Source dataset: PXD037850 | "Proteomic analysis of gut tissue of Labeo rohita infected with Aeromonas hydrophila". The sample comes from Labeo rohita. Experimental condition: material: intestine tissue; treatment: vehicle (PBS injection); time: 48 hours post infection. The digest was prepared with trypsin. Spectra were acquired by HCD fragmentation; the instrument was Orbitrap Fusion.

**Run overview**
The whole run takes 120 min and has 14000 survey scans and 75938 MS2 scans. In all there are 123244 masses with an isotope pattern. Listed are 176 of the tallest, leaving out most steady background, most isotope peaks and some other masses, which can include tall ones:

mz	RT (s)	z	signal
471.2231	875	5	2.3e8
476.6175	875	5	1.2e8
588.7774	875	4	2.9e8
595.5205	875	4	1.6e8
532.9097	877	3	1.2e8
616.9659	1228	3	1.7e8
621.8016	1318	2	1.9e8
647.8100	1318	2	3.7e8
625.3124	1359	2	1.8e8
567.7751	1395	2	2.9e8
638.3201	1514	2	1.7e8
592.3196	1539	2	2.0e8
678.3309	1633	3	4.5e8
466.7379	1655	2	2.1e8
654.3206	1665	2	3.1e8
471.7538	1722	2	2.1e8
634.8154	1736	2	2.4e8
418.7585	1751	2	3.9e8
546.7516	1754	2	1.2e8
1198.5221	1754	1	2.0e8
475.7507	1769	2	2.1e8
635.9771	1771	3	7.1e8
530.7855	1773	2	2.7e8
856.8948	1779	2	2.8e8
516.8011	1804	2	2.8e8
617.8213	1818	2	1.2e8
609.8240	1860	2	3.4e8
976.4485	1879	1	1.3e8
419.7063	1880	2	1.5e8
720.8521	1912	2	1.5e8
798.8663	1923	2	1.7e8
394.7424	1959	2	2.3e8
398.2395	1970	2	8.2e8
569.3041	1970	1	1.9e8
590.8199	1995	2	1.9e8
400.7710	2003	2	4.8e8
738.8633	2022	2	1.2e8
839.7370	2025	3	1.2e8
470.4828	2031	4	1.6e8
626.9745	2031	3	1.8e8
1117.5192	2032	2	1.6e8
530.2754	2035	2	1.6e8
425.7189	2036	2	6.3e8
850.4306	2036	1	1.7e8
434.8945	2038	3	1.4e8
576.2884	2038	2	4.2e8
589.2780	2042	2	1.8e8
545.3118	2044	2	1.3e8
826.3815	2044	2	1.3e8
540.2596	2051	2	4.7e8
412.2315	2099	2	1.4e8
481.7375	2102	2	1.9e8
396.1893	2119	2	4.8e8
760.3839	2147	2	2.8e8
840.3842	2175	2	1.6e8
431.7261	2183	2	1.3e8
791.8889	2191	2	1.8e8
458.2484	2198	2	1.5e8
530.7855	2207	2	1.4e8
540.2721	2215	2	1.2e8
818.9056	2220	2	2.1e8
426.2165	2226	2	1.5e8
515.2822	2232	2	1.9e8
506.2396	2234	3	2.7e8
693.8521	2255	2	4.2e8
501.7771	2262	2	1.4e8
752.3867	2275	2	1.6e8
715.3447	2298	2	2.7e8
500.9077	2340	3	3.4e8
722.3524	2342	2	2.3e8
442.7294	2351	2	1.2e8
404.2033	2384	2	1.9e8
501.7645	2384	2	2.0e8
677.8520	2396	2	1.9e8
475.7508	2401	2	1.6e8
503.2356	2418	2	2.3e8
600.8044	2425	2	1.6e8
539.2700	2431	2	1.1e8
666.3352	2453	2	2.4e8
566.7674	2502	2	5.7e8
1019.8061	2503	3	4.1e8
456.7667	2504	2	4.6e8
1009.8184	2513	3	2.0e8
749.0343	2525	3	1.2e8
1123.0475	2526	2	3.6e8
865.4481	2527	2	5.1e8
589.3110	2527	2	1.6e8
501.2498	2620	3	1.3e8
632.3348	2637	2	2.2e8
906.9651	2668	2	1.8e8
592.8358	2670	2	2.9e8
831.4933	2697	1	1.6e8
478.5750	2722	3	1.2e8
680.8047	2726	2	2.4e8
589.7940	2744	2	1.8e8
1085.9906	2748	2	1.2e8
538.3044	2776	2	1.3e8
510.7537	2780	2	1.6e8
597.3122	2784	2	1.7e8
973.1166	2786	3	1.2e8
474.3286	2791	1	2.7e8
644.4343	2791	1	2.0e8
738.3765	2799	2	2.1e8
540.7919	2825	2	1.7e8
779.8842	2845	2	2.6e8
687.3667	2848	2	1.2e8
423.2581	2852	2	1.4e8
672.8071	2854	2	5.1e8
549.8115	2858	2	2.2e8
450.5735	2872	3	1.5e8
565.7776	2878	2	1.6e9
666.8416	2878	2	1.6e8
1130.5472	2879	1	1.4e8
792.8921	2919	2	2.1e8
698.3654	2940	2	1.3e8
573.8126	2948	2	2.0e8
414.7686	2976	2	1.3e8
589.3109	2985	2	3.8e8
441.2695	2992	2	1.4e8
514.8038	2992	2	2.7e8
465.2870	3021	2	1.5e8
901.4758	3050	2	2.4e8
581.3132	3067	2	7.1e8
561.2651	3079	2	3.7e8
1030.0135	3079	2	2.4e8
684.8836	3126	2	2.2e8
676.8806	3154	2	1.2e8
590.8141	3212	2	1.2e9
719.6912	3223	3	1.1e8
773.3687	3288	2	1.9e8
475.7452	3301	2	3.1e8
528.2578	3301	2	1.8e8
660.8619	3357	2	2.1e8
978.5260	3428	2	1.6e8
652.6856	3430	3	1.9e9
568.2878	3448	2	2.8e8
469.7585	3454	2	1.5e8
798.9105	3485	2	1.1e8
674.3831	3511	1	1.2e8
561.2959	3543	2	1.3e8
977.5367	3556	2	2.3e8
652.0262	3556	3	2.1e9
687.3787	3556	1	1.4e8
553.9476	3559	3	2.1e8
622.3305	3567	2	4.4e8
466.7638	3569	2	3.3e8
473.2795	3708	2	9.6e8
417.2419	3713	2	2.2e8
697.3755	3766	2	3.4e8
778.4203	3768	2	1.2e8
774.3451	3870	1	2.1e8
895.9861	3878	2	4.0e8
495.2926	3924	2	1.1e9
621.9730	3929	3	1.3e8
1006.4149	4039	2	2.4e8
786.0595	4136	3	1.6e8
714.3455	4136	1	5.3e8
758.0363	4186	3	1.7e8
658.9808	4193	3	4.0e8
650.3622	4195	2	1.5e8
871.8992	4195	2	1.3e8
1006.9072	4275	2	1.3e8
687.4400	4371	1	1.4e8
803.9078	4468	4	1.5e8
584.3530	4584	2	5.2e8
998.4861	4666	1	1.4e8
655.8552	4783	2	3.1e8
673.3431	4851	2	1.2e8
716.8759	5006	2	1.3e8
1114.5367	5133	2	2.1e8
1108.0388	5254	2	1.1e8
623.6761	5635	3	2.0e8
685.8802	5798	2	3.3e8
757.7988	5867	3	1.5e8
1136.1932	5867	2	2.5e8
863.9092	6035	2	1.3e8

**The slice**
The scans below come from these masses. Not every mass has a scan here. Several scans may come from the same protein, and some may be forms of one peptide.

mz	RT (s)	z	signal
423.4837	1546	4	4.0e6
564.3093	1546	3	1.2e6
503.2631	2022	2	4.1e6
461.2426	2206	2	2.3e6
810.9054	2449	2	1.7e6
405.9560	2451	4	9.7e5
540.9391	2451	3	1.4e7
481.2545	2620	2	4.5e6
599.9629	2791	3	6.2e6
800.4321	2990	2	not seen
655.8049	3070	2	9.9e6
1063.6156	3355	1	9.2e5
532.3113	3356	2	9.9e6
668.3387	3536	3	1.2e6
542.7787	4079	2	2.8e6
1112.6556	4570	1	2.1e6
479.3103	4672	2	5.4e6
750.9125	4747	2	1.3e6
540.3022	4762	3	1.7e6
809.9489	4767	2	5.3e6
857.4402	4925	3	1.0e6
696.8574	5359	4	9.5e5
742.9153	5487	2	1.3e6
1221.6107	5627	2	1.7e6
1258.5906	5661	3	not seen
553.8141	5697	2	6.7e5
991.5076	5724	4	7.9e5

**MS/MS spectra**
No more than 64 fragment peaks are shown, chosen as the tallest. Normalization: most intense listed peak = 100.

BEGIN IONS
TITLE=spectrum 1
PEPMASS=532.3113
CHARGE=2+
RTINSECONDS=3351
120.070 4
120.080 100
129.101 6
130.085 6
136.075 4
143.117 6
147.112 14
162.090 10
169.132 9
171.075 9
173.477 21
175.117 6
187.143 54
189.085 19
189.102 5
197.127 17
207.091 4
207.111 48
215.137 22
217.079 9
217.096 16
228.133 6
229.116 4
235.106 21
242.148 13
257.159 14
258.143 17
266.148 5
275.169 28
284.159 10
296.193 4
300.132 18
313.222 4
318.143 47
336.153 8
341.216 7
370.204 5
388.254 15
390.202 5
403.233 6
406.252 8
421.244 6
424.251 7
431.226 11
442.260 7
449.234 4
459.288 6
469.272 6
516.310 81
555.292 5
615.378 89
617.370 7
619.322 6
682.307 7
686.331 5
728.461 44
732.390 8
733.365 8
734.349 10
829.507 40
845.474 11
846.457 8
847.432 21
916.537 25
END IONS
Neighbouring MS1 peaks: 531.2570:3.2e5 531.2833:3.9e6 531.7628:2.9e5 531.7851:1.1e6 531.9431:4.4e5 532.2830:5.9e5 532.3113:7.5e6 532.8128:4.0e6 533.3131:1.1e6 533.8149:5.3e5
Best candidate: FSTLVGAIQK
Posterior probability: 0.99
From: Transforming growth factor-beta-induced protein ig-h3 (ROHU_014466, A0A498NUS4)
Fragment assignments: [(120.080, "immonium F"), (129.101, "y1-H2O"), (130.085, "y1-NH3"), (147.112, "y1"), (171.075, "internal ST-H2O"), (187.143, "internal TL-CO"), (189.085, "internal ST"), (197.127, "internal TL-H2O"), (207.111, "a2"), (215.137, "internal TL"), (217.096, "b2-H2O"), (228.133, "internal VGA"), (235.106, "b2"), (242.148, "internal IQ"), (257.159, "y2-H2O"), (258.143, "y2-NH3"), (275.169, "y2"), (318.143, "b3-H2O"), (336.153, "b3"), (341.216, "internal LVGA"), (370.204, "internal GAIQ"), (388.254, "y3"), (406.252, "y8-H2O++"), (421.244, "a4"), (431.226, "b4-H2O"), (442.260, "y4-NH3"), (449.234, "b4"), (459.288, "y4"), (516.310, "y5"), (615.378, "y6"), (728.461, "y7"), (829.507, "y8"), (916.537, "y9")]

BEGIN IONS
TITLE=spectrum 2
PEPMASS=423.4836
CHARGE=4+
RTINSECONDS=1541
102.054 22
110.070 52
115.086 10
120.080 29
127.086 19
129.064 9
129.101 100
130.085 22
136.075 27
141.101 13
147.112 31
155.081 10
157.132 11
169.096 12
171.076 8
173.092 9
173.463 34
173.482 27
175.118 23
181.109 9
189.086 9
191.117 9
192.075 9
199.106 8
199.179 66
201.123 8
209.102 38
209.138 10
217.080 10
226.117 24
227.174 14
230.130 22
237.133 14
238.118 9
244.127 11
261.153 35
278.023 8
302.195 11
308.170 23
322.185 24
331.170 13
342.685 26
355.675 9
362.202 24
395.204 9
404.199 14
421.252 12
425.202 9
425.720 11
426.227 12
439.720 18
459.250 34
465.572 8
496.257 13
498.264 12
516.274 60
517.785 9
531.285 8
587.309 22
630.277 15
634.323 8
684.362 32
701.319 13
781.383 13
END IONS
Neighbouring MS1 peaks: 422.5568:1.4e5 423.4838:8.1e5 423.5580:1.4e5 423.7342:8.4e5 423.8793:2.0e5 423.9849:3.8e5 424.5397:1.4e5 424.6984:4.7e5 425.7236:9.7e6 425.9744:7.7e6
Best candidate: LIAHVSKEEPAGPTNK
Posterior probability: 0.99
From: L-lactate dehydrogenase (ROHU_012707, A0A498LAU6)
Fragment assignments: [(102.054, "immonium E"), (110.070, "immonium H"), (129.101, "y1-H2O"), (130.085, "y1-NH3"), (147.112, "y1"), (173.092, "y3-NH3++"), (199.179, "a2"), (226.117, "internal PAG"), (227.174, "b2"), (230.130, "y4++"), (244.127, "y2-NH3"), (261.153, "y2"), (308.170, "internal AHV"), (322.185, "internal IAH"), (342.685, "y7++"), (362.202, "y3"), (395.204, "internal AHVS"), (421.252, "internal IAHV"), (459.250, "y4"), (498.264, "y5-H2O"), (516.274, "y5"), (587.309, "y6"), (684.362, "y7")]

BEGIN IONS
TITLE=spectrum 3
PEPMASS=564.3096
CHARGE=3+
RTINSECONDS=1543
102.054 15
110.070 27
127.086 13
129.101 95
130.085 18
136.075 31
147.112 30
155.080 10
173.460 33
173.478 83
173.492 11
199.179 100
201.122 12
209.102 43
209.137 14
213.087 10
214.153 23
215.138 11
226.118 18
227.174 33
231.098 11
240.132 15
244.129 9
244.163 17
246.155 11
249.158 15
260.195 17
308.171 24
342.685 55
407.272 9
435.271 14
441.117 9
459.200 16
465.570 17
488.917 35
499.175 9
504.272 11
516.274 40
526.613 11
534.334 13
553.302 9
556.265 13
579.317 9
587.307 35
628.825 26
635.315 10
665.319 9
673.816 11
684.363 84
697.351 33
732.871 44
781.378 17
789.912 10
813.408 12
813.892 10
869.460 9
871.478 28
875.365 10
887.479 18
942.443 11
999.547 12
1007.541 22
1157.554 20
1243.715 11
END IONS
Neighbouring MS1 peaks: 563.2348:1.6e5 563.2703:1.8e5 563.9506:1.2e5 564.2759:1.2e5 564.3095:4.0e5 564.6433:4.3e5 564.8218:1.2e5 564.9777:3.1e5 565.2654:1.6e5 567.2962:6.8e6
Same neutral mass as scan 2, in a different charge state and at about the same time. Recurring here: that scan's b2, y1, y5, y6, y7 and y7++.
Best candidate: LIAHVSKEEPAGPTNK
Posterior probability: 0.99
From: L-lactate dehydrogenase (ROHU_012707, A0A498LAU6)
Fragment assignments: [(102.054, "immonium E"), (110.070, "immonium H"), (127.086, "internal GP-CO"), (129.101, "y1-H2O"), (130.085, "y1-NH3"), (147.112, "y1"), (155.080, "internal GP"), (199.179, "a2"), (209.102, "internal AH"), (209.137, "b4-H2O++"), (226.118, "internal PAG"), (227.174, "b2"), (244.129, "y2-NH3"), (308.171, "internal AHV"), (342.685, "y7++"), (407.272, "a4"), (435.271, "b4"), (488.917, "y14+++"), (504.272, "b9++"), (516.274, "y5"), (526.613, "y15+++"), (534.334, "b5"), (579.317, "b11-H2O++"), (587.307, "y6"), (628.825, "y12++"), (684.363, "y7"), (697.351, "y13++"), (732.871, "y14++"), (813.408, "y8"), (942.443, "y9"), (1007.541, "b9"), (1157.554, "y11")]

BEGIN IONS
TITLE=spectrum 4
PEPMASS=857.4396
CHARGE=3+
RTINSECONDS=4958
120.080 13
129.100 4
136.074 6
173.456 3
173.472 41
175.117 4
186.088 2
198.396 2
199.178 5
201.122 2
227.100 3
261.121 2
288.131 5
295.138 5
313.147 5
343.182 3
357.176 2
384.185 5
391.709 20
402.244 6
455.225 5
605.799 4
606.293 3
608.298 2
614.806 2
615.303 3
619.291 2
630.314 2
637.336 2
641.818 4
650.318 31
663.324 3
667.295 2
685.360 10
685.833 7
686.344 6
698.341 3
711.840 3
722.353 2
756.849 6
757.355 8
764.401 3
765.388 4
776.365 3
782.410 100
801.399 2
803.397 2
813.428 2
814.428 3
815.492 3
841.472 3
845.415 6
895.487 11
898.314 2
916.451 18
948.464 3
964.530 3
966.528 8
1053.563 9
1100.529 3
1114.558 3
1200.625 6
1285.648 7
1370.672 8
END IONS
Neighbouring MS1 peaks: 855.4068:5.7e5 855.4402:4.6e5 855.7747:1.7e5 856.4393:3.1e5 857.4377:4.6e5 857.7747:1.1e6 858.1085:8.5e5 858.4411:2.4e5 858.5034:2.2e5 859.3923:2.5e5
Best candidate: KGTYTFFAPTNAAFSAIPPADLNR
Posterior probability: 0.99
From: Transforming growth factor-beta-induced protein ig-h3 (ROHU_014466, A0A498NUS4)
Fragment assignments: [(120.080, "immonium F"), (136.074, "immonium Y"), (175.117, "y1"), (186.088, "internal NA"), (295.138, "internal PTN-H2O"), (313.147, "internal PTN"), (343.182, "y6++"), (384.185, "internal APTN"), (391.709, "y7++"), (402.244, "y3"), (455.225, "internal PTNAA"), (605.799, "b11-H2O++"), (606.293, "b11-NH3++"), (608.298, "internal PPADLN"), (614.806, "b11++"), (615.303, "b11++ isotope"), (650.318, "b12++"), (685.360, "y6"), (685.833, "b13++"), (698.341, "b6"), (764.401, "y7-H2O"), (765.388, "y7-NH3"), (782.410, "y7"), (845.415, "b7"), (895.487, "y8"), (916.451, "b8"), (966.528, "y9"), (1053.563, "y10"), (1114.558, "b10"), (1200.625, "y11"), (1285.648, "p++"), (1370.672, "b13")]

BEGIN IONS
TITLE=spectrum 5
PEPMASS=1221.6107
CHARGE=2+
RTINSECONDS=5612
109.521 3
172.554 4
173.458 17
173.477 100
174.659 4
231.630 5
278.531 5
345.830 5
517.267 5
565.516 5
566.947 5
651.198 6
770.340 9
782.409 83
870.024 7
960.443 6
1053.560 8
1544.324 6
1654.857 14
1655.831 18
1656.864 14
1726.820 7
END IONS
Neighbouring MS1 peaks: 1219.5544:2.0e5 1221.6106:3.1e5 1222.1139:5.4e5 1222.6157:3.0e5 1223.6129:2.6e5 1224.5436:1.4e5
Best candidate: GTYTFFAPTNAAFSAIPPADLNR
Posterior probability: 0.60
From: Transforming growth factor-beta-induced protein ig-h3 (ROHU_014466, A0A498NUS4), if the peptide is right
Fragment assignments: [(517.267, "y4"), (770.340, "b7-H2O"), (782.409, "y7"), (1053.560, "y10"), (1654.857, "y16")]

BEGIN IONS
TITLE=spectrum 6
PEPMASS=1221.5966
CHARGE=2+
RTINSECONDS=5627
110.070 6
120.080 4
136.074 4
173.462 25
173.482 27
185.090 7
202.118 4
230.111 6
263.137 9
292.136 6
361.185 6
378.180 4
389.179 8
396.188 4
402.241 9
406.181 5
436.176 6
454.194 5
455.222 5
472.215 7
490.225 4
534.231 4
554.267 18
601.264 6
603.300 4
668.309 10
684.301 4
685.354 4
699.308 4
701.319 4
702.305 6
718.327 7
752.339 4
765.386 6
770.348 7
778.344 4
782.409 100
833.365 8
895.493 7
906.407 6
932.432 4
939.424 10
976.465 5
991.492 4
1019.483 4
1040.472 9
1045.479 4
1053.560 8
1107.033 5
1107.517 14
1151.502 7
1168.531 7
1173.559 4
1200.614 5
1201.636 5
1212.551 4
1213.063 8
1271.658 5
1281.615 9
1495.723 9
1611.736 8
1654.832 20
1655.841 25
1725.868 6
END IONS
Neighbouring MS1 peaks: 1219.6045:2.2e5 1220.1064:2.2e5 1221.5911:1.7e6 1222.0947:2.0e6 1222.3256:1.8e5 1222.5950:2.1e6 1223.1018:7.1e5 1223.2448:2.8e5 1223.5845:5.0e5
Compared with scan 4, the neutral mass is about 128.12 Da lighter. The peaks in common include that scan's y3, y6, y7, y8, y10 and y11.
Best candidate: GTYTFFAPTNAAFSAIPPADLNR
Posterior probability: 0.90
From: Transforming growth factor-beta-induced protein ig-h3 (ROHU_014466, A0A498NUS4)
Fragment assignments: [(120.080, "immonium F"), (136.074, "immonium Y"), (396.188, "internal TFF"), (402.241, "y3"), (455.222, "internal PTNAA"), (685.354, "y6"), (699.308, "b6-H2O"), (765.386, "y7-NH3"), (770.348, "b7-H2O"), (782.409, "y7"), (895.493, "y8"), (1053.560, "y10"), (1200.614, "y11"), (1271.658, "y12"), (1654.832, "y16"), (1655.841, "y16 isotope"), (1725.868, "y17")]

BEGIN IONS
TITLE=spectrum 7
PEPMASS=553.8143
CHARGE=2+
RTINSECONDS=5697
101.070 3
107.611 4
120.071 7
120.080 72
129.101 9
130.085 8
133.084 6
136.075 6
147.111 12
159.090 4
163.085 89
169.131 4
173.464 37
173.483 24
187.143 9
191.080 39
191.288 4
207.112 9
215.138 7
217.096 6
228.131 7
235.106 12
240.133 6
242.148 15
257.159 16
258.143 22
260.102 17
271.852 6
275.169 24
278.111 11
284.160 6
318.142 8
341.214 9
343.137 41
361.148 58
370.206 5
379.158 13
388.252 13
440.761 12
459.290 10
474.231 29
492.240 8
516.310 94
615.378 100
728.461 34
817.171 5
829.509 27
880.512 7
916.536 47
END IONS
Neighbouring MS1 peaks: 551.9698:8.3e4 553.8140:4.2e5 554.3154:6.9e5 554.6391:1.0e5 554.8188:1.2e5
Against scan 1, this peptide measures about 43.01 Da heavier. Shared peaks include scan 1's y2, y3, y4, y5, y6, y7, y8 and y9. Moved by the same mass: that scan's b2 to 278.111, b3 to 379.158, b4 to 492.240.
Best candidate: (carb)-FSTLVGAIQK
Posterior probability: 0.90
From: Transforming growth factor-beta-induced protein ig-h3 (ROHU_014466, A0A498NUS4)
Fragment assignments: [(101.070, "immonium Q"), (120.080, "immonium F"), (129.101, "y1-H2O"), (130.085, "y1-NH3"), (147.111, "y1"), (163.085, "a1"), (187.143, "internal TL-CO"), (191.080, "b1"), (215.138, "internal TL"), (228.131, "internal VGA"), (242.148, "internal IQ"), (257.159, "y2-H2O"), (258.143, "y2-NH3"), (260.102, "b2-H2O"), (275.169, "y2"), (278.111, "b2"), (341.214, "internal LVGA"), (361.148, "b3-H2O"), (370.206, "internal GAIQ"), (379.158, "b3"), (388.252, "y3"), (459.290, "y4"), (474.231, "b4-H2O"), (492.240, "b4"), (516.310, "y5"), (615.378, "y6"), (728.461, "y7"), (829.509, "y8"), (916.536, "y9")]

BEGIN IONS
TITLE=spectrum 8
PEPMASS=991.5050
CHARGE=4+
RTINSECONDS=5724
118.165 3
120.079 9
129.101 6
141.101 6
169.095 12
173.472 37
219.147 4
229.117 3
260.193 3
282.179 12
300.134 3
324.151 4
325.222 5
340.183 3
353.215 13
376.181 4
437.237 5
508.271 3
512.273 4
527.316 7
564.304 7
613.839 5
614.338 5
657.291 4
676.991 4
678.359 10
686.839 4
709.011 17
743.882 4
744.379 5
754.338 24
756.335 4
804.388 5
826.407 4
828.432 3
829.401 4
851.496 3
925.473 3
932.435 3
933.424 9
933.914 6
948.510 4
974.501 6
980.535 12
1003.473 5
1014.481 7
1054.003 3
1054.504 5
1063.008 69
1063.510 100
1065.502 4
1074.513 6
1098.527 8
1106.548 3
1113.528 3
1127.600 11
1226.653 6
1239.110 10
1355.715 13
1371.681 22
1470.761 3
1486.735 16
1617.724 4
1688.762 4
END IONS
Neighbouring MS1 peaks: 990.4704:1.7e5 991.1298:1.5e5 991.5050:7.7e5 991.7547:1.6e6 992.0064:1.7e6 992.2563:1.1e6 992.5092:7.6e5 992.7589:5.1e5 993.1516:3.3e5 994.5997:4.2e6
Best candidate: KLIGDPNLEFVEMPALAPPEIAMDPSLAAQYEHDLK
Posterior probability: 0.99
From: GTP-binding nuclear protein Ran (ROHU_009367, A0A498M343)
Fragment assignments: [(120.079, "immonium F"), (129.101, "y1-H2O"), (141.101, "internal PA-CO"), (169.095, "internal PA"), (229.117, "internal VE"), (260.193, "y2"), (282.179, "internal PAL"), (300.134, "internal MPA"), (324.151, "internal PPE"), (340.183, "internal PEI"), (353.215, "internal PALA"), (376.181, "internal EFV"), (437.237, "internal PPEI"), (508.271, "internal PPEIA"), (512.273, "y4"), (527.316, "b5"), (564.304, "b10++"), (613.839, "b11++"), (614.338, "b11++ isotope"), (678.359, "b12++"), (709.011, "y19+++"), (743.882, "b13++"), (744.379, "b13++ isotope"), (804.388, "y6"), (826.407, "y23+++"), (851.496, "b8"), (932.435, "y7"), (980.535, "b9"), (1003.473, "y8"), (1014.481, "y18++"), (1054.003, "y19-H2O++"), (1054.504, "y19-NH3++"), (1063.008, "y19++"), (1063.510, "y19++ isotope"), (1074.513, "y9"), (1098.527, "y20++"), (1127.600, "b10"), (1226.653, "b11"), (1239.110, "y23++"), (1355.715, "b12"), (1371.681, "y12"), (1486.735, "b13"), (1617.724, "y14"), (1688.762, "y15")]

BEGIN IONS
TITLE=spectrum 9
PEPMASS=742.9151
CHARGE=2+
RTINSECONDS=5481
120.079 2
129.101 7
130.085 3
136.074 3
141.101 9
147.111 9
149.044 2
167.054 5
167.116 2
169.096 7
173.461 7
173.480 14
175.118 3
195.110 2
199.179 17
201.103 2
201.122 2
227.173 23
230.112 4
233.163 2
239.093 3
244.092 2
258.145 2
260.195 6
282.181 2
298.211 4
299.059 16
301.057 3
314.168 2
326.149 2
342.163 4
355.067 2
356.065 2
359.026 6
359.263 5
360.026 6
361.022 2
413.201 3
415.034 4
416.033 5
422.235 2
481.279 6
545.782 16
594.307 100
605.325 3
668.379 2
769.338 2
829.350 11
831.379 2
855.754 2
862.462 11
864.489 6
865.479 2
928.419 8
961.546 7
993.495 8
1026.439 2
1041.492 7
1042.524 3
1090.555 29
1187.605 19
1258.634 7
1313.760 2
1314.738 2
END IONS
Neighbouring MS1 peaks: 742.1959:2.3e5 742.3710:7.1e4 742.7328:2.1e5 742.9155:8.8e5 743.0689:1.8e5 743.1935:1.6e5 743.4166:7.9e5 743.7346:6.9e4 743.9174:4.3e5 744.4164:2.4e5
Best candidate: LLAPPMGTVMDVLK
Posterior probability: 0.99
From: Transforming growth factor-beta-induced protein ig-h3 (ROHU_014466, A0A498NUS4)
Fragment assignments: [(129.101, "y1-H2O"), (130.085, "y1-NH3"), (141.101, "internal AP-CO"), (147.111, "y1"), (167.116, "internal PP-CO"), (169.096, "internal AP"), (195.110, "internal PP"), (199.179, "a2"), (201.122, "internal TV"), (227.173, "b2"), (258.145, "internal GTV"), (260.195, "y2"), (282.181, "internal LAP"), (298.211, "b3"), (326.149, "internal PPM"), (359.263, "y3"), (545.782, "y10++"), (594.307, "y11++"), (605.325, "y5"), (862.462, "y8"), (993.495, "y9"), (1090.555, "y10"), (1187.605, "y11"), (1258.634, "y12")]

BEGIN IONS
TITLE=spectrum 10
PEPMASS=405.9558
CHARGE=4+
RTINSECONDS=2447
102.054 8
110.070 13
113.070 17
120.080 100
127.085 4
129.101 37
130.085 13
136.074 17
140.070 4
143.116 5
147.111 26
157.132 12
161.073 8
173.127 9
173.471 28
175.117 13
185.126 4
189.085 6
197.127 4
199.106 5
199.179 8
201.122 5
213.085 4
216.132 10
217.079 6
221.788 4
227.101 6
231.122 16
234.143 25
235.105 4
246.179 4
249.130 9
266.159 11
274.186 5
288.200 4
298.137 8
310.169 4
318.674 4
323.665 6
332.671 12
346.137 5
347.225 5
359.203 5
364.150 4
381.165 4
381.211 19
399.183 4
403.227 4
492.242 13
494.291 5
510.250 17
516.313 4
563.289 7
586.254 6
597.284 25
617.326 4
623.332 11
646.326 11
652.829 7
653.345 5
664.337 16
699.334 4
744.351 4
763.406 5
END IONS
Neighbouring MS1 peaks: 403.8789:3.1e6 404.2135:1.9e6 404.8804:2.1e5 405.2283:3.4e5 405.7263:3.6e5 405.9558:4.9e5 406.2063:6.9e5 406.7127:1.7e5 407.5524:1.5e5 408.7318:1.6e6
Best candidate: KHPEATVNFSEFSK
Posterior probability: 0.99
From: Katanin p60 ATPase-containing subunit A-like 1 (ROHU_029144, A0A498M7J9)
Fragment assignments: [(102.054, "immonium E"), (110.070, "immonium H"), (120.080, "immonium F"), (129.101, "y1-H2O"), (130.085, "y1-NH3"), (147.111, "y1"), (173.127, "internal TV-CO"), (189.085, "internal SE-CO"), (199.106, "internal PE-CO"), (201.122, "internal TV"), (216.132, "y2-H2O"), (217.079, "internal SE"), (227.101, "internal PE"), (234.143, "y2"), (235.105, "internal FS"), (249.130, "b2-NH3"), (266.159, "b2"), (298.137, "internal PEA"), (323.665, "b6-H2O++"), (332.671, "b6++"), (346.137, "internal FSE-H2O"), (364.150, "internal FSE"), (381.211, "y3"), (399.183, "internal PEAT"), (492.242, "y4-H2O"), (510.250, "y4"), (563.289, "b5"), (597.284, "y5"), (646.326, "b6-H2O"), (664.337, "b6"), (744.351, "y6"), (763.406, "b7")]

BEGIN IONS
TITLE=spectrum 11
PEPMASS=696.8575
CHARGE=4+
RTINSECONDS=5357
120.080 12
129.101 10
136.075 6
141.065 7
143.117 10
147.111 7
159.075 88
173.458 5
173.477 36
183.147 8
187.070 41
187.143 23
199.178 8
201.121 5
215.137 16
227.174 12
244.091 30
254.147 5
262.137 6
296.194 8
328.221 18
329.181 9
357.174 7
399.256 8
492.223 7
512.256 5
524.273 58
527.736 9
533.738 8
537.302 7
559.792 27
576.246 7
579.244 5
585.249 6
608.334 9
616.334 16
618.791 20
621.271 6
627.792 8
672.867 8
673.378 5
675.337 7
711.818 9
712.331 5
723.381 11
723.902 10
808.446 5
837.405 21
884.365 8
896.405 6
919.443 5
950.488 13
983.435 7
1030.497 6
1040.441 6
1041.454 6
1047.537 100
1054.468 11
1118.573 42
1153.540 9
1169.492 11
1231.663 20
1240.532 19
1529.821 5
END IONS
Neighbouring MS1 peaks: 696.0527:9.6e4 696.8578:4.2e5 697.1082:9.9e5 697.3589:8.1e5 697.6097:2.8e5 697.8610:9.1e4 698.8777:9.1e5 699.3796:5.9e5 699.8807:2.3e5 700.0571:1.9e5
Best candidate: DAGLSDHLSGSEAVTLLAPLNDAFKDK
Posterior probability: 0.99
From: Transforming growth factor-beta-induced protein ig-h3 (ROHU_014466, A0A498NUS4)
Fragment assignments: [(120.080, "immonium F"), (129.101, "y1-H2O"), (147.111, "y1"), (159.075, "a2"), (187.070, "b2"), (187.143, "internal TL-CO"), (199.178, "internal LL-CO"), (201.121, "internal LS"), (215.137, "internal TL"), (227.174, "internal LL"), (244.091, "b3"), (262.137, "y2"), (328.221, "internal TLL"), (329.181, "a4"), (357.174, "b4"), (399.256, "internal TLLA"), (524.273, "y9++"), (537.302, "y4"), (559.792, "y10++"), (576.246, "b12-H2O++"), (585.249, "b12++"), (608.334, "y5"), (616.334, "y11++"), (672.867, "y12++"), (711.818, "b15-H2O++"), (808.446, "y15++"), (837.405, "y7"), (896.405, "b9"), (950.488, "y8"), (1047.537, "y9"), (1118.573, "y10"), (1169.492, "b12"), (1231.663, "y11"), (1240.532, "b13")]

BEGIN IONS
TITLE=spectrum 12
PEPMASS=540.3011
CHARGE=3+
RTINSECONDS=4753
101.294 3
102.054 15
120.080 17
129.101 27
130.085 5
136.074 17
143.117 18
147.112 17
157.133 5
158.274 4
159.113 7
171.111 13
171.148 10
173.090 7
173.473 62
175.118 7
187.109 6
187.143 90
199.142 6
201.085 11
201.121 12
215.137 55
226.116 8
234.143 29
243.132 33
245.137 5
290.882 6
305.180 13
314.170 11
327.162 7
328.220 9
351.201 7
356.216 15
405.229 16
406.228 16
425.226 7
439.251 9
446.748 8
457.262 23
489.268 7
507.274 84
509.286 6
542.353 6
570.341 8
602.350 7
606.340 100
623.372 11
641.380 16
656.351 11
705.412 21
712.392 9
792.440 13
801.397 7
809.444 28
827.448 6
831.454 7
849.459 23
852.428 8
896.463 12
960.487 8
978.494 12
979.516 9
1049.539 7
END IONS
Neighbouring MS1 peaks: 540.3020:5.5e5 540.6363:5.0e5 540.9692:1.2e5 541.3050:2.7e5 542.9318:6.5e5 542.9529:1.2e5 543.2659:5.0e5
Best candidate: TLLELAEGSVVTTASK
Posterior probability: 0.99
From: Transforming growth factor-beta-induced protein ig-h3 (ROHU_014466, A0A498NUS4)
Fragment assignments: [(102.054, "immonium E"), (129.101, "y1-H2O"), (130.085, "y1-NH3"), (147.112, "y1"), (171.148, "internal VV-CO"), (173.090, "internal TA"), (187.143, "a2"), (199.142, "internal VV"), (201.085, "internal AE"), (201.121, "internal VT"), (215.137, "b2"), (234.143, "y2"), (243.132, "internal LE"), (245.137, "y5-H2O++"), (305.180, "y3"), (314.170, "internal ELA"), (328.220, "b3"), (356.216, "internal LLE"), (406.228, "y4"), (439.251, "b4-H2O"), (457.262, "b4"), (489.268, "y5-H2O"), (507.274, "y5"), (542.353, "a5"), (570.341, "b5"), (606.340, "y6"), (623.372, "b6-H2O"), (641.380, "b6"), (705.412, "y7"), (792.440, "y8"), (809.444, "b8-H2O"), (827.448, "b8"), (831.454, "y9-H2O"), (849.459, "y9"), (896.463, "b9-H2O"), (960.487, "y10-H2O"), (978.494, "y10"), (1049.539, "y11")]

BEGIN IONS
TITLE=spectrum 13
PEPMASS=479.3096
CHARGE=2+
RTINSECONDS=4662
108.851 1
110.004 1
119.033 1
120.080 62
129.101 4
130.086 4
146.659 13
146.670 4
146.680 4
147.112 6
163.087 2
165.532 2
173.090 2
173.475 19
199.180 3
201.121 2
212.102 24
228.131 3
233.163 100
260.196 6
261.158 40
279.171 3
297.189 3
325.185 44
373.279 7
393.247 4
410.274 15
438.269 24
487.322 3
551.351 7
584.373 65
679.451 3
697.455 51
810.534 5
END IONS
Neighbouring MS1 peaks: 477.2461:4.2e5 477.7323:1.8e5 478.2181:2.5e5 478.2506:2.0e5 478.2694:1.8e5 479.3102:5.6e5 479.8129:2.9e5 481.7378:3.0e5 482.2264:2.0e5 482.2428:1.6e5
Best candidate: FIIPNIIK
Posterior probability: 0.99
From: L-lactate dehydrogenase (ROHU_012707, A0A498LAU6)
Fragment assignments: [(120.080, "immonium F"), (129.101, "y1-H2O"), (130.086, "y1-NH3"), (147.112, "y1"), (212.102, "internal PN"), (228.131, "internal NI"), (233.163, "a2"), (260.196, "y2"), (261.158, "b2"), (325.185, "internal IPN"), (373.279, "y3"), (438.269, "internal IIPN"), (487.322, "y4"), (584.373, "y5"), (697.455, "y6"), (810.534, "y7")]

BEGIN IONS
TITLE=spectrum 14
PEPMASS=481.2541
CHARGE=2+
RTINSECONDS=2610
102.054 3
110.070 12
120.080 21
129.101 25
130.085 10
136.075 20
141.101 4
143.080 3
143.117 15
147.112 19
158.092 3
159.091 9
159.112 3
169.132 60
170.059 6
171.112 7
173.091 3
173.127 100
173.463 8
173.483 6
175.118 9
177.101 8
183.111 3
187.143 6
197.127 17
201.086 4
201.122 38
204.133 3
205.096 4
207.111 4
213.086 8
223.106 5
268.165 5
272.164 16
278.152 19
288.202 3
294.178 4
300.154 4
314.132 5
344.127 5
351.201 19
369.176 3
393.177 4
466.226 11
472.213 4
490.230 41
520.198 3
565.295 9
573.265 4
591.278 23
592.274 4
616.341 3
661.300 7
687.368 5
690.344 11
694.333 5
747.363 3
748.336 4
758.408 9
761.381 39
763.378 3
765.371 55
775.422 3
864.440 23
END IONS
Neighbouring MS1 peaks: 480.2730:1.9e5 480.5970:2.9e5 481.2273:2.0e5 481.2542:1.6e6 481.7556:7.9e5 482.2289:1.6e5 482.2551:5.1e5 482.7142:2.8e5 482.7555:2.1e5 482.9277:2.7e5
Best candidate: SLAVTPDMK
Posterior probability: 0.99
From: Transforming growth factor-beta-induced protein ig-h3 (ROHU_014466, A0A498NUS4)
Fragment assignments: [(129.101, "y1-H2O"), (130.085, "y1-NH3"), (143.117, "internal AV-CO"), (147.112, "y1"), (171.112, "internal AV"), (173.127, "a2"), (183.111, "b2-H2O"), (201.122, "b2"), (213.086, "internal PD"), (278.152, "y2"), (314.132, "internal TPD"), (344.127, "internal PDM"), (393.177, "y3"), (490.230, "y4"), (573.265, "y5-H2O"), (591.278, "y5"), (690.344, "y6"), (761.381, "y7")]

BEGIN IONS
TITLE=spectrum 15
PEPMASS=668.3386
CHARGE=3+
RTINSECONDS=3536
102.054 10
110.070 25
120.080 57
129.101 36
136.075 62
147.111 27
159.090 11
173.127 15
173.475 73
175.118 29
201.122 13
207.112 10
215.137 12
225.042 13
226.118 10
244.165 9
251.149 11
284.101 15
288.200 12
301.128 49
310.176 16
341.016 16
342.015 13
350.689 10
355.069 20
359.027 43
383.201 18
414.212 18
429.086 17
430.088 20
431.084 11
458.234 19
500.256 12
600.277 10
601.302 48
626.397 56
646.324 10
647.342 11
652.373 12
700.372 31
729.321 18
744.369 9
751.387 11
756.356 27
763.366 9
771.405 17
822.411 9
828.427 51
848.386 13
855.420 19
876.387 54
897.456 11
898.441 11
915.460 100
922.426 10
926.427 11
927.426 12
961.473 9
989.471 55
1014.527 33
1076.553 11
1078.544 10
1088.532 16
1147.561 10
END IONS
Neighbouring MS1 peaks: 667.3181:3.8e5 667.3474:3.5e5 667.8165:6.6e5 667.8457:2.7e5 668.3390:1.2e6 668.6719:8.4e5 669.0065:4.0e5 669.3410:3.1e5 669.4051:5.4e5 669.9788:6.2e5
Best candidate: YHIGEEFLVSGAVTSHTR
Posterior probability: 0.99
From: Transforming growth factor-beta-induced protein ig-h3 (ROHU_014466, A0A498NUS4)
Fragment assignments: [(102.054, "immonium E"), (110.070, "immonium H"), (120.080, "immonium F"), (136.075, "immonium Y"), (173.127, "internal VT-CO"), (175.118, "y1"), (201.122, "internal VT"), (251.149, "internal HI"), (301.128, "b2"), (350.689, "y6++"), (414.212, "b3"), (458.234, "y9++"), (500.256, "y4"), (600.277, "b5"), (601.302, "y5"), (700.372, "y6"), (729.321, "b6"), (771.405, "y7"), (828.427, "y8"), (848.386, "a7"), (855.420, "b16-H2O++"), (876.387, "b7"), (897.456, "y9-H2O"), (898.441, "y9-NH3"), (915.460, "y9"), (961.473, "a8"), (989.471, "b8"), (1014.527, "y10"), (1088.532, "b9")]

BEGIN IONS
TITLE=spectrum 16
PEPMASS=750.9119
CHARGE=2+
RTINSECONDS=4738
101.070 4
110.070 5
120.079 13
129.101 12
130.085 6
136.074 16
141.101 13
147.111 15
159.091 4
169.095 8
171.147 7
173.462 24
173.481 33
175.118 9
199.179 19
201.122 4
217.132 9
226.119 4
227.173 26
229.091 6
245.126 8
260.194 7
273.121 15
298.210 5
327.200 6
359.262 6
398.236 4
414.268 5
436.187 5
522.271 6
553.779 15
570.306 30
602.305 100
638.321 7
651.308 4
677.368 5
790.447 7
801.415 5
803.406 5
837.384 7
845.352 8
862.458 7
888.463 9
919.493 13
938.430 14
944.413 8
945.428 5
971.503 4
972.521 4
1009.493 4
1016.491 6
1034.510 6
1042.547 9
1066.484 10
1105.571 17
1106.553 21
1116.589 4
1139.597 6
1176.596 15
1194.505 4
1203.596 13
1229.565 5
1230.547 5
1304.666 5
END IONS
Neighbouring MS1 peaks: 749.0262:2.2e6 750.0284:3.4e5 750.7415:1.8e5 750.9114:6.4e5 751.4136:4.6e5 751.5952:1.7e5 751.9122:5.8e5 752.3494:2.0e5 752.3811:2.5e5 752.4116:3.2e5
Against scan 9, this peptide measures about 15.99 Da heavier. Shared peaks include scan 9's b2, b3, y1, y2, y3 and y8. Moved by the same mass, divided by the ion's charge: scan 9's y9 to 1009.493, y10 to 1106.553, y10++ to 553.779, y11 to 1203.596, y11++ to 602.305.
Best candidate: LLAPPM(ox)GTVMDVLK
Posterior probability: 0.95
From: Transforming growth factor-beta-induced protein ig-h3 (ROHU_014466, A0A498NUS4)
Fragment assignments: [(129.101, "y1-H2O"), (130.085, "y1-NH3"), (147.111, "y1"), (199.179, "a2"), (227.173, "b2"), (260.194, "y2"), (298.210, "b3"), (359.262, "y3"), (553.779, "y10++"), (570.306, "y11-CH4SO++"), (602.305, "y11++"), (862.458, "y8"), (1009.493, "y9"), (1042.547, "y10-CH4SO"), (1106.553, "y10"), (1139.597, "y11-CH4SO"), (1203.596, "y11")]

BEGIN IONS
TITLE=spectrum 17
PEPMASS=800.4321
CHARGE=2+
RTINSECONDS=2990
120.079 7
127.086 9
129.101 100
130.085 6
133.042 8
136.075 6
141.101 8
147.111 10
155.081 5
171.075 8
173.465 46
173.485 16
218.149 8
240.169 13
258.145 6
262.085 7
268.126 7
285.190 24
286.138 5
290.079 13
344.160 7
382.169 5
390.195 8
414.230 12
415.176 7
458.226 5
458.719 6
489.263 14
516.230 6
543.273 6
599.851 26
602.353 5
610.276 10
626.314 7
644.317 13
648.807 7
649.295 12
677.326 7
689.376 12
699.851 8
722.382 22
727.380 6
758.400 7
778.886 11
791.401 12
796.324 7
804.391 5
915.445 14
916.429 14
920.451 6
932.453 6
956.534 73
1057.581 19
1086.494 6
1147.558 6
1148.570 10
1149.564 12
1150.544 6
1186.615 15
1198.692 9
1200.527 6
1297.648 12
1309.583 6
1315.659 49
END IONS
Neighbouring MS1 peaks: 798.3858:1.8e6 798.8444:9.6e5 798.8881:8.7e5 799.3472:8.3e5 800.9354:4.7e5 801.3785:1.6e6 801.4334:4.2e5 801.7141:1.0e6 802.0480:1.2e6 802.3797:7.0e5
Best candidate: (cam)-VKEETPGLSIGDVAK
Posterior probability: 0.85
From: Katanin p60 ATPase-containing subunit A-like 1 (ROHU_029144, A0A498M7J9)
Fragment assignments: [(127.086, "internal PG-CO"), (129.101, "a1"), (130.085, "y1-NH3"), (147.111, "y1"), (155.081, "internal PG"), (218.149, "y2"), (258.145, "internal KE"), (285.190, "b2"), (286.138, "internal IGD"), (414.230, "b3"), (489.263, "y5"), (543.273, "b4"), (602.353, "y6"), (626.314, "b5-H2O"), (644.317, "b5"), (689.376, "y7"), (722.382, "y14++"), (727.380, "b14++"), (956.534, "y10"), (1057.581, "y11"), (1186.615, "y12"), (1297.648, "y13-H2O"), (1315.659, "y13")]

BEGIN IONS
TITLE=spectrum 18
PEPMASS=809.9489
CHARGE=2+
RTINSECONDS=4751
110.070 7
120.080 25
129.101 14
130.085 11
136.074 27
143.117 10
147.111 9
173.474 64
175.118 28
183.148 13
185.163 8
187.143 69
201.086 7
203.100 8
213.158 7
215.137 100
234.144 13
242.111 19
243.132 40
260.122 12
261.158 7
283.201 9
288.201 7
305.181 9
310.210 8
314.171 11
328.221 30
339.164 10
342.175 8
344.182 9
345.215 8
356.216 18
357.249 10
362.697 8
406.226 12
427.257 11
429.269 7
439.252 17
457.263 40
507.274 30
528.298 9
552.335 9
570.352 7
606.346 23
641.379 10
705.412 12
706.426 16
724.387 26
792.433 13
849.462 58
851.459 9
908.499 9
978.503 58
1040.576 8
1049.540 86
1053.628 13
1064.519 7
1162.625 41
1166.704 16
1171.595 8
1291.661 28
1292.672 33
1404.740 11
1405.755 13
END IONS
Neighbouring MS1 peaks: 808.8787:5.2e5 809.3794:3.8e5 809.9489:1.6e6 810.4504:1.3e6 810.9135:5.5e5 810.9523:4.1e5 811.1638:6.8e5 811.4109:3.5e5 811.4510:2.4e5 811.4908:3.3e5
The same neutral mass as scan 12, at another charge and at about the same time. The peaks in common include that scan's y4, y5, y6, y7, y8, y9, y10 and y11.
Best candidate: TLLELAEGSVVTTASK
Posterior probability: 0.99
From: Transforming growth factor-beta-induced protein ig-h3 (ROHU_014466, A0A498NUS4)
Fragment assignments: [(129.101, "y1-H2O"), (130.085, "y1-NH3"), (147.111, "y1"), (187.143, "a2"), (201.086, "internal AE"), (203.100, "internal TT"), (215.137, "b2"), (234.144, "y2"), (242.111, "internal TAS-H2O"), (243.132, "internal LE"), (260.122, "internal TAS"), (305.181, "y3"), (310.210, "b3-H2O"), (314.171, "internal ELA"), (328.221, "b3"), (356.216, "internal LLE"), (406.226, "y4"), (429.269, "a4"), (439.252, "b4-H2O"), (457.263, "b4"), (507.274, "y5"), (552.335, "b5-H2O"), (570.352, "b5"), (606.346, "y6"), (641.379, "b6"), (705.412, "y7"), (792.433, "y8"), (849.462, "y9"), (978.503, "y10"), (1049.540, "y11"), (1162.625, "y12"), (1291.661, "y13"), (1292.672, "y13 isotope"), (1404.740, "y14"), (1405.755, "y14 isotope")]

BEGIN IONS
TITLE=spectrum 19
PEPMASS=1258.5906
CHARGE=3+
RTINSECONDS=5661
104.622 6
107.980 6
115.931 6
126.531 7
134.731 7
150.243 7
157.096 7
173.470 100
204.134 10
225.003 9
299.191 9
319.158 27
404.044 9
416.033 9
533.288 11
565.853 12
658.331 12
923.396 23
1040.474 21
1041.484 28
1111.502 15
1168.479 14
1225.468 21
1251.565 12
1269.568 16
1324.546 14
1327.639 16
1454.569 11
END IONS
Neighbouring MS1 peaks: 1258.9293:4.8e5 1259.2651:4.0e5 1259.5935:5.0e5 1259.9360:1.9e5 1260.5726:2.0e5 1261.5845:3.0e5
Best candidate: NLHC(cam)SESIVAGTPLETLQGTVLEVGC(cam)DGGDMTIN(deam)GK
Posterior probability: 0.90
From: Transforming growth factor-beta-induced protein ig-h3 (ROHU_014466, A0A498NUS4)
Fragment assignments: [(157.096, "internal VG"), (204.134, "y2"), (319.158, "y3"), (533.288, "y5"), (923.396, "b8-H2O"), (1040.474, "b9"), (1111.502, "b10"), (1168.479, "y11"), (1225.468, "y12"), (1251.565, "b12-H2O"), (1269.568, "b12"), (1324.546, "y13")]

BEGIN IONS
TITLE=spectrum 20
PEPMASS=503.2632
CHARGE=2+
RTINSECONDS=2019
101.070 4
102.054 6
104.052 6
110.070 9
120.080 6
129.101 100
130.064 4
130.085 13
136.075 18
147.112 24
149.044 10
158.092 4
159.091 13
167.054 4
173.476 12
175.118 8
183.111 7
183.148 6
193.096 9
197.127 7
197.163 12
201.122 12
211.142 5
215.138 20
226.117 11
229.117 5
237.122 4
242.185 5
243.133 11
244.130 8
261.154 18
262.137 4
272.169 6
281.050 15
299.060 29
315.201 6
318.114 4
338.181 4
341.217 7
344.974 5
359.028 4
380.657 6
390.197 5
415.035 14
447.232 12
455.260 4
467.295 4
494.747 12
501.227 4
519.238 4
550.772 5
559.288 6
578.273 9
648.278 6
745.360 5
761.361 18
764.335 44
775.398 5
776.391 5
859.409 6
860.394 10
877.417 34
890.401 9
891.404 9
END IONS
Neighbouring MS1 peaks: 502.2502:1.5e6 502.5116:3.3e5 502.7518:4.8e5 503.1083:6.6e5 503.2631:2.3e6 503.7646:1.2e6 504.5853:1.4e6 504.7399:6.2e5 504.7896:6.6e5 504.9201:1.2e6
Best candidate: KLGEMWNK
Posterior probability: 0.99
From: Katanin p60 ATPase-containing subunit A-like 1 (ROHU_029144, A0A498M7J9)
Fragment assignments: [(102.054, "immonium E"), (104.052, "immonium M"), (129.101, "y1-H2O"), (130.085, "y1-NH3"), (147.112, "y1"), (159.091, "immonium W"), (242.185, "b2"), (244.130, "y2-NH3"), (261.154, "y2"), (447.232, "y3"), (494.747, "p-NH3++"), (559.288, "b5"), (578.273, "y4"), (745.360, "b6"), (764.335, "y6"), (859.409, "b7"), (860.394, "y7-NH3"), (877.417, "y7")]

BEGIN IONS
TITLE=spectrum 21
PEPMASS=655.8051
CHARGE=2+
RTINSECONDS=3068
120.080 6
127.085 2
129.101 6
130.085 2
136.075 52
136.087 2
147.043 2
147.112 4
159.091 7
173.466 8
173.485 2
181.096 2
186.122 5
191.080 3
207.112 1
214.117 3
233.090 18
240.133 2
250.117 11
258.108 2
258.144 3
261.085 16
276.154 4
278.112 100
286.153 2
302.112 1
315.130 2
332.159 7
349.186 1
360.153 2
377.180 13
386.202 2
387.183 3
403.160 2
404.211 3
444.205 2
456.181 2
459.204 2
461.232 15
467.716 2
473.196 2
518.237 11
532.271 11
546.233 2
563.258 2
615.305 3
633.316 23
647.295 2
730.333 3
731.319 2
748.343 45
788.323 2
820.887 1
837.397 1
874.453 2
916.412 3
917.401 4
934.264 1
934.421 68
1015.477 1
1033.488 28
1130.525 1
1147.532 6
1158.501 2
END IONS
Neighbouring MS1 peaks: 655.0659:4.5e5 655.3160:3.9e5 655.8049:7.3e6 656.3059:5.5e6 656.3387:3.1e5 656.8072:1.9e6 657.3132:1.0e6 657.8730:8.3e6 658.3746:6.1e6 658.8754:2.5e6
Best candidate: YNVWDTAGQEK
Posterior probability: 0.99
From: GTP-binding nuclear protein Ran (ROHU_009367, A0A498M343)
Fragment assignments: [(129.101, "y1-H2O"), (130.085, "y1-NH3"), (136.075, "immonium Y"), (147.112, "y1"), (159.091, "immonium W"), (186.122, "internal NV-CO"), (214.117, "internal NV"), (250.117, "a2"), (258.108, "internal QE"), (258.144, "y2-H2O"), (261.085, "b2-NH3"), (276.154, "y2"), (278.112, "b2"), (286.153, "internal VW"), (302.112, "internal WD"), (315.130, "internal GQE"), (349.186, "a3"), (360.153, "b3-NH3"), (377.180, "b3"), (386.202, "y3-H2O"), (387.183, "y3-NH3"), (403.160, "internal WDT"), (404.211, "y3"), (444.205, "y4-NH3"), (459.204, "y8-NH3++"), (461.232, "y4"), (467.716, "y8++"), (532.271, "y5"), (546.233, "b4-NH3"), (563.258, "b4"), (615.305, "y6-H2O"), (633.316, "y6"), (730.333, "y7-H2O"), (731.319, "y7-NH3"), (748.343, "y7"), (916.412, "y8-H2O"), (917.401, "y8-NH3"), (934.421, "y8"), (1015.477, "y9-H2O"), (1033.488, "y9"), (1147.532, "y10")]

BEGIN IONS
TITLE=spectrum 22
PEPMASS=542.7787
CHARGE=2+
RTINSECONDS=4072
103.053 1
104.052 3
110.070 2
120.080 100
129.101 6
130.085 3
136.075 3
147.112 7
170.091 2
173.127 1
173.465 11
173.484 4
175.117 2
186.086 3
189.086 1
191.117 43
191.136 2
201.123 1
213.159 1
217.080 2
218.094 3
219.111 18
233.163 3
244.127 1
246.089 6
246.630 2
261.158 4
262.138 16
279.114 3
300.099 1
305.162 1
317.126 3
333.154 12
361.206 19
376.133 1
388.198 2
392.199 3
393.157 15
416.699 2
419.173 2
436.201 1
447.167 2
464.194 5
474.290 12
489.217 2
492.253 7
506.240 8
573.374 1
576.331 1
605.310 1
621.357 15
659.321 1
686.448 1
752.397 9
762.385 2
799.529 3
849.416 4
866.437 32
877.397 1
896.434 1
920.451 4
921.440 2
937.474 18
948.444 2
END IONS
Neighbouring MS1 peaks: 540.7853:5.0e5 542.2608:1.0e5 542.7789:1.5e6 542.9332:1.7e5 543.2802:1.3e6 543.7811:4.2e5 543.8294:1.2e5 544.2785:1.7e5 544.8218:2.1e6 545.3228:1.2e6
Best candidate: FANMFIVDK
Posterior probability: 0.99
From: Transforming growth factor-beta-induced protein ig-h3 (ROHU_014466, A0A498NUS4)
Fragment assignments: [(104.052, "immonium M"), (120.080, "immonium F"), (129.101, "y1-H2O"), (130.085, "y1-NH3"), (147.112, "y1"), (186.086, "internal AN"), (191.117, "a2"), (213.159, "internal IV"), (218.094, "internal NM-CO"), (219.111, "b2"), (233.163, "internal FI-CO"), (244.127, "y2-H2O"), (246.089, "internal NM"), (261.158, "internal FI"), (262.138, "y2"), (279.114, "internal MF"), (305.162, "a3"), (317.126, "internal ANM"), (333.154, "b3"), (361.206, "y3"), (392.199, "internal MFI"), (393.157, "internal NMF"), (436.201, "a4"), (447.167, "b4-NH3"), (464.194, "b4"), (474.290, "y4"), (506.240, "internal NMFI"), (621.357, "y5"), (752.397, "y6"), (849.416, "y7-NH3"), (866.437, "y7"), (920.451, "y8-NH3"), (937.474, "y8")]

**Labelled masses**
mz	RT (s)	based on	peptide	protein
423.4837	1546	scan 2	LIAHVSKEEPAGPTNK	L-lactate dehydrogenase (A0A498LAU6)
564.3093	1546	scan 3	LIAHVSKEEPAGPTNK	L-lactate dehydrogenase (A0A498LAU6)
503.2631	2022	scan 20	KLGEMWNK	Katanin p60 ATPase-containing subunit A-like 1 (A0A498M7J9)
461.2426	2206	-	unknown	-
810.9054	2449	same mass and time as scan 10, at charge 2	KHPEATVNFSEFSK	Katanin p60 ATPase-containing subunit A-like 1 (A0A498M7J9)
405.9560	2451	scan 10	KHPEATVNFSEFSK	Katanin p60 ATPase-containing subunit A-like 1 (A0A498M7J9)
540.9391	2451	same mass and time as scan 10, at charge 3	KHPEATVNFSEFSK	Katanin p60 ATPase-containing subunit A-like 1 (A0A498M7J9)
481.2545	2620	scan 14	SLAVTPDMK	Transforming growth factor-beta-induced protein ig-h3 (A0A498NUS4)
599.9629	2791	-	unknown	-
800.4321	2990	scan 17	(cam)-VKEETPGLSIGDVAK	Katanin p60 ATPase-containing subunit A-like 1 (A0A498M7J9)
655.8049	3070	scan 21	YNVWDTAGQEK	GTP-binding nuclear protein Ran (A0A498M343)
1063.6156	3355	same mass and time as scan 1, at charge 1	FSTLVGAIQK	Transforming growth factor-beta-induced protein ig-h3 (A0A498NUS4)
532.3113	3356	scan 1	FSTLVGAIQK	Transforming growth factor-beta-induced protein ig-h3 (A0A498NUS4)
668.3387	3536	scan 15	YHIGEEFLVSGAVTSHTR	Transforming growth factor-beta-induced protein ig-h3 (A0A498NUS4)
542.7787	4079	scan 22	FANMFIVDK	Transforming growth factor-beta-induced protein ig-h3 (A0A498NUS4)
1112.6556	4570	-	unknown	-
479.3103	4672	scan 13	FIIPNIIK	L-lactate dehydrogenase (A0A498LAU6)
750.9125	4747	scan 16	LLAPPM(ox)GTVMDVLK	Transforming growth factor-beta-induced protein ig-h3 (A0A498NUS4)
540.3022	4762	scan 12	TLLELAEGSVVTTASK	Transforming growth factor-beta-induced protein ig-h3 (A0A498NUS4)
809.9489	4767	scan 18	TLLELAEGSVVTTASK	Transforming growth factor-beta-induced protein ig-h3 (A0A498NUS4)
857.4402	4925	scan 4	KGTYTFFAPTNAAFSAIPPADLNR	Transforming growth factor-beta-induced protein ig-h3 (A0A498NUS4)
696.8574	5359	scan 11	DAGLSDHLSGSEAVTLLAPLNDAFKDK	Transforming growth factor-beta-induced protein ig-h3 (A0A498NUS4)
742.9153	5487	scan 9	LLAPPMGTVMDVLK	Transforming growth factor-beta-induced protein ig-h3 (A0A498NUS4)
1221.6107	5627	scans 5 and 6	GTYTFFAPTNAAFSAIPPADLNR	Transforming growth factor-beta-induced protein ig-h3 (A0A498NUS4)
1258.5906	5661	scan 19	NLHC(cam)SESIVAGTPLETLQGTVLEVGC(cam)DGGDMTIN(deam)GK	Transforming growth factor-beta-induced protein ig-h3 (A0A498NUS4)
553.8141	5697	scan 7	(carb)-FSTLVGAIQK	Transforming growth factor-beta-induced protein ig-h3 (A0A498NUS4)
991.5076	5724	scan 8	KLIGDPNLEFVEMPALAPPEIAMDPSLAAQYEHDLK	GTP-binding nuclear protein Ran (A0A498M343)

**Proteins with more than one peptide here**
- Scans 1, 4, 6, 7, 9, 11, 12, 14, 15, 16, 18, 19 and 22: 10 peptides of Transforming growth factor-beta-induced protein ig-h3 (ROHU_014466, A0A498NUS4). These scans cover residues 307-342, 371-386, 390-425, 481-503, 508-517, 527-550 and 564-581 of its 597 residues. Scan 5 may belong here too.
- Scans 2, 3 and 13: 2 peptides of L-lactate dehydrogenase (ROHU_012707, A0A498LAU6). These scans cover residues 27-42 and 139-146 of its 352 residues.
- Scans 8 and 21: 2 peptides of GTP-binding nuclear protein Ran (ROHU_009367, A0A498M343). These scans cover residues 60-70 and 166-201 of its 453 residues.
- Scans 10, 17 and 20: 3 peptides of Katanin p60 ATPase-containing subunit A-like 1 (ROHU_029144, A0A498M7J9). These scans cover residues 29-42 and 112-134 of its 418 residues.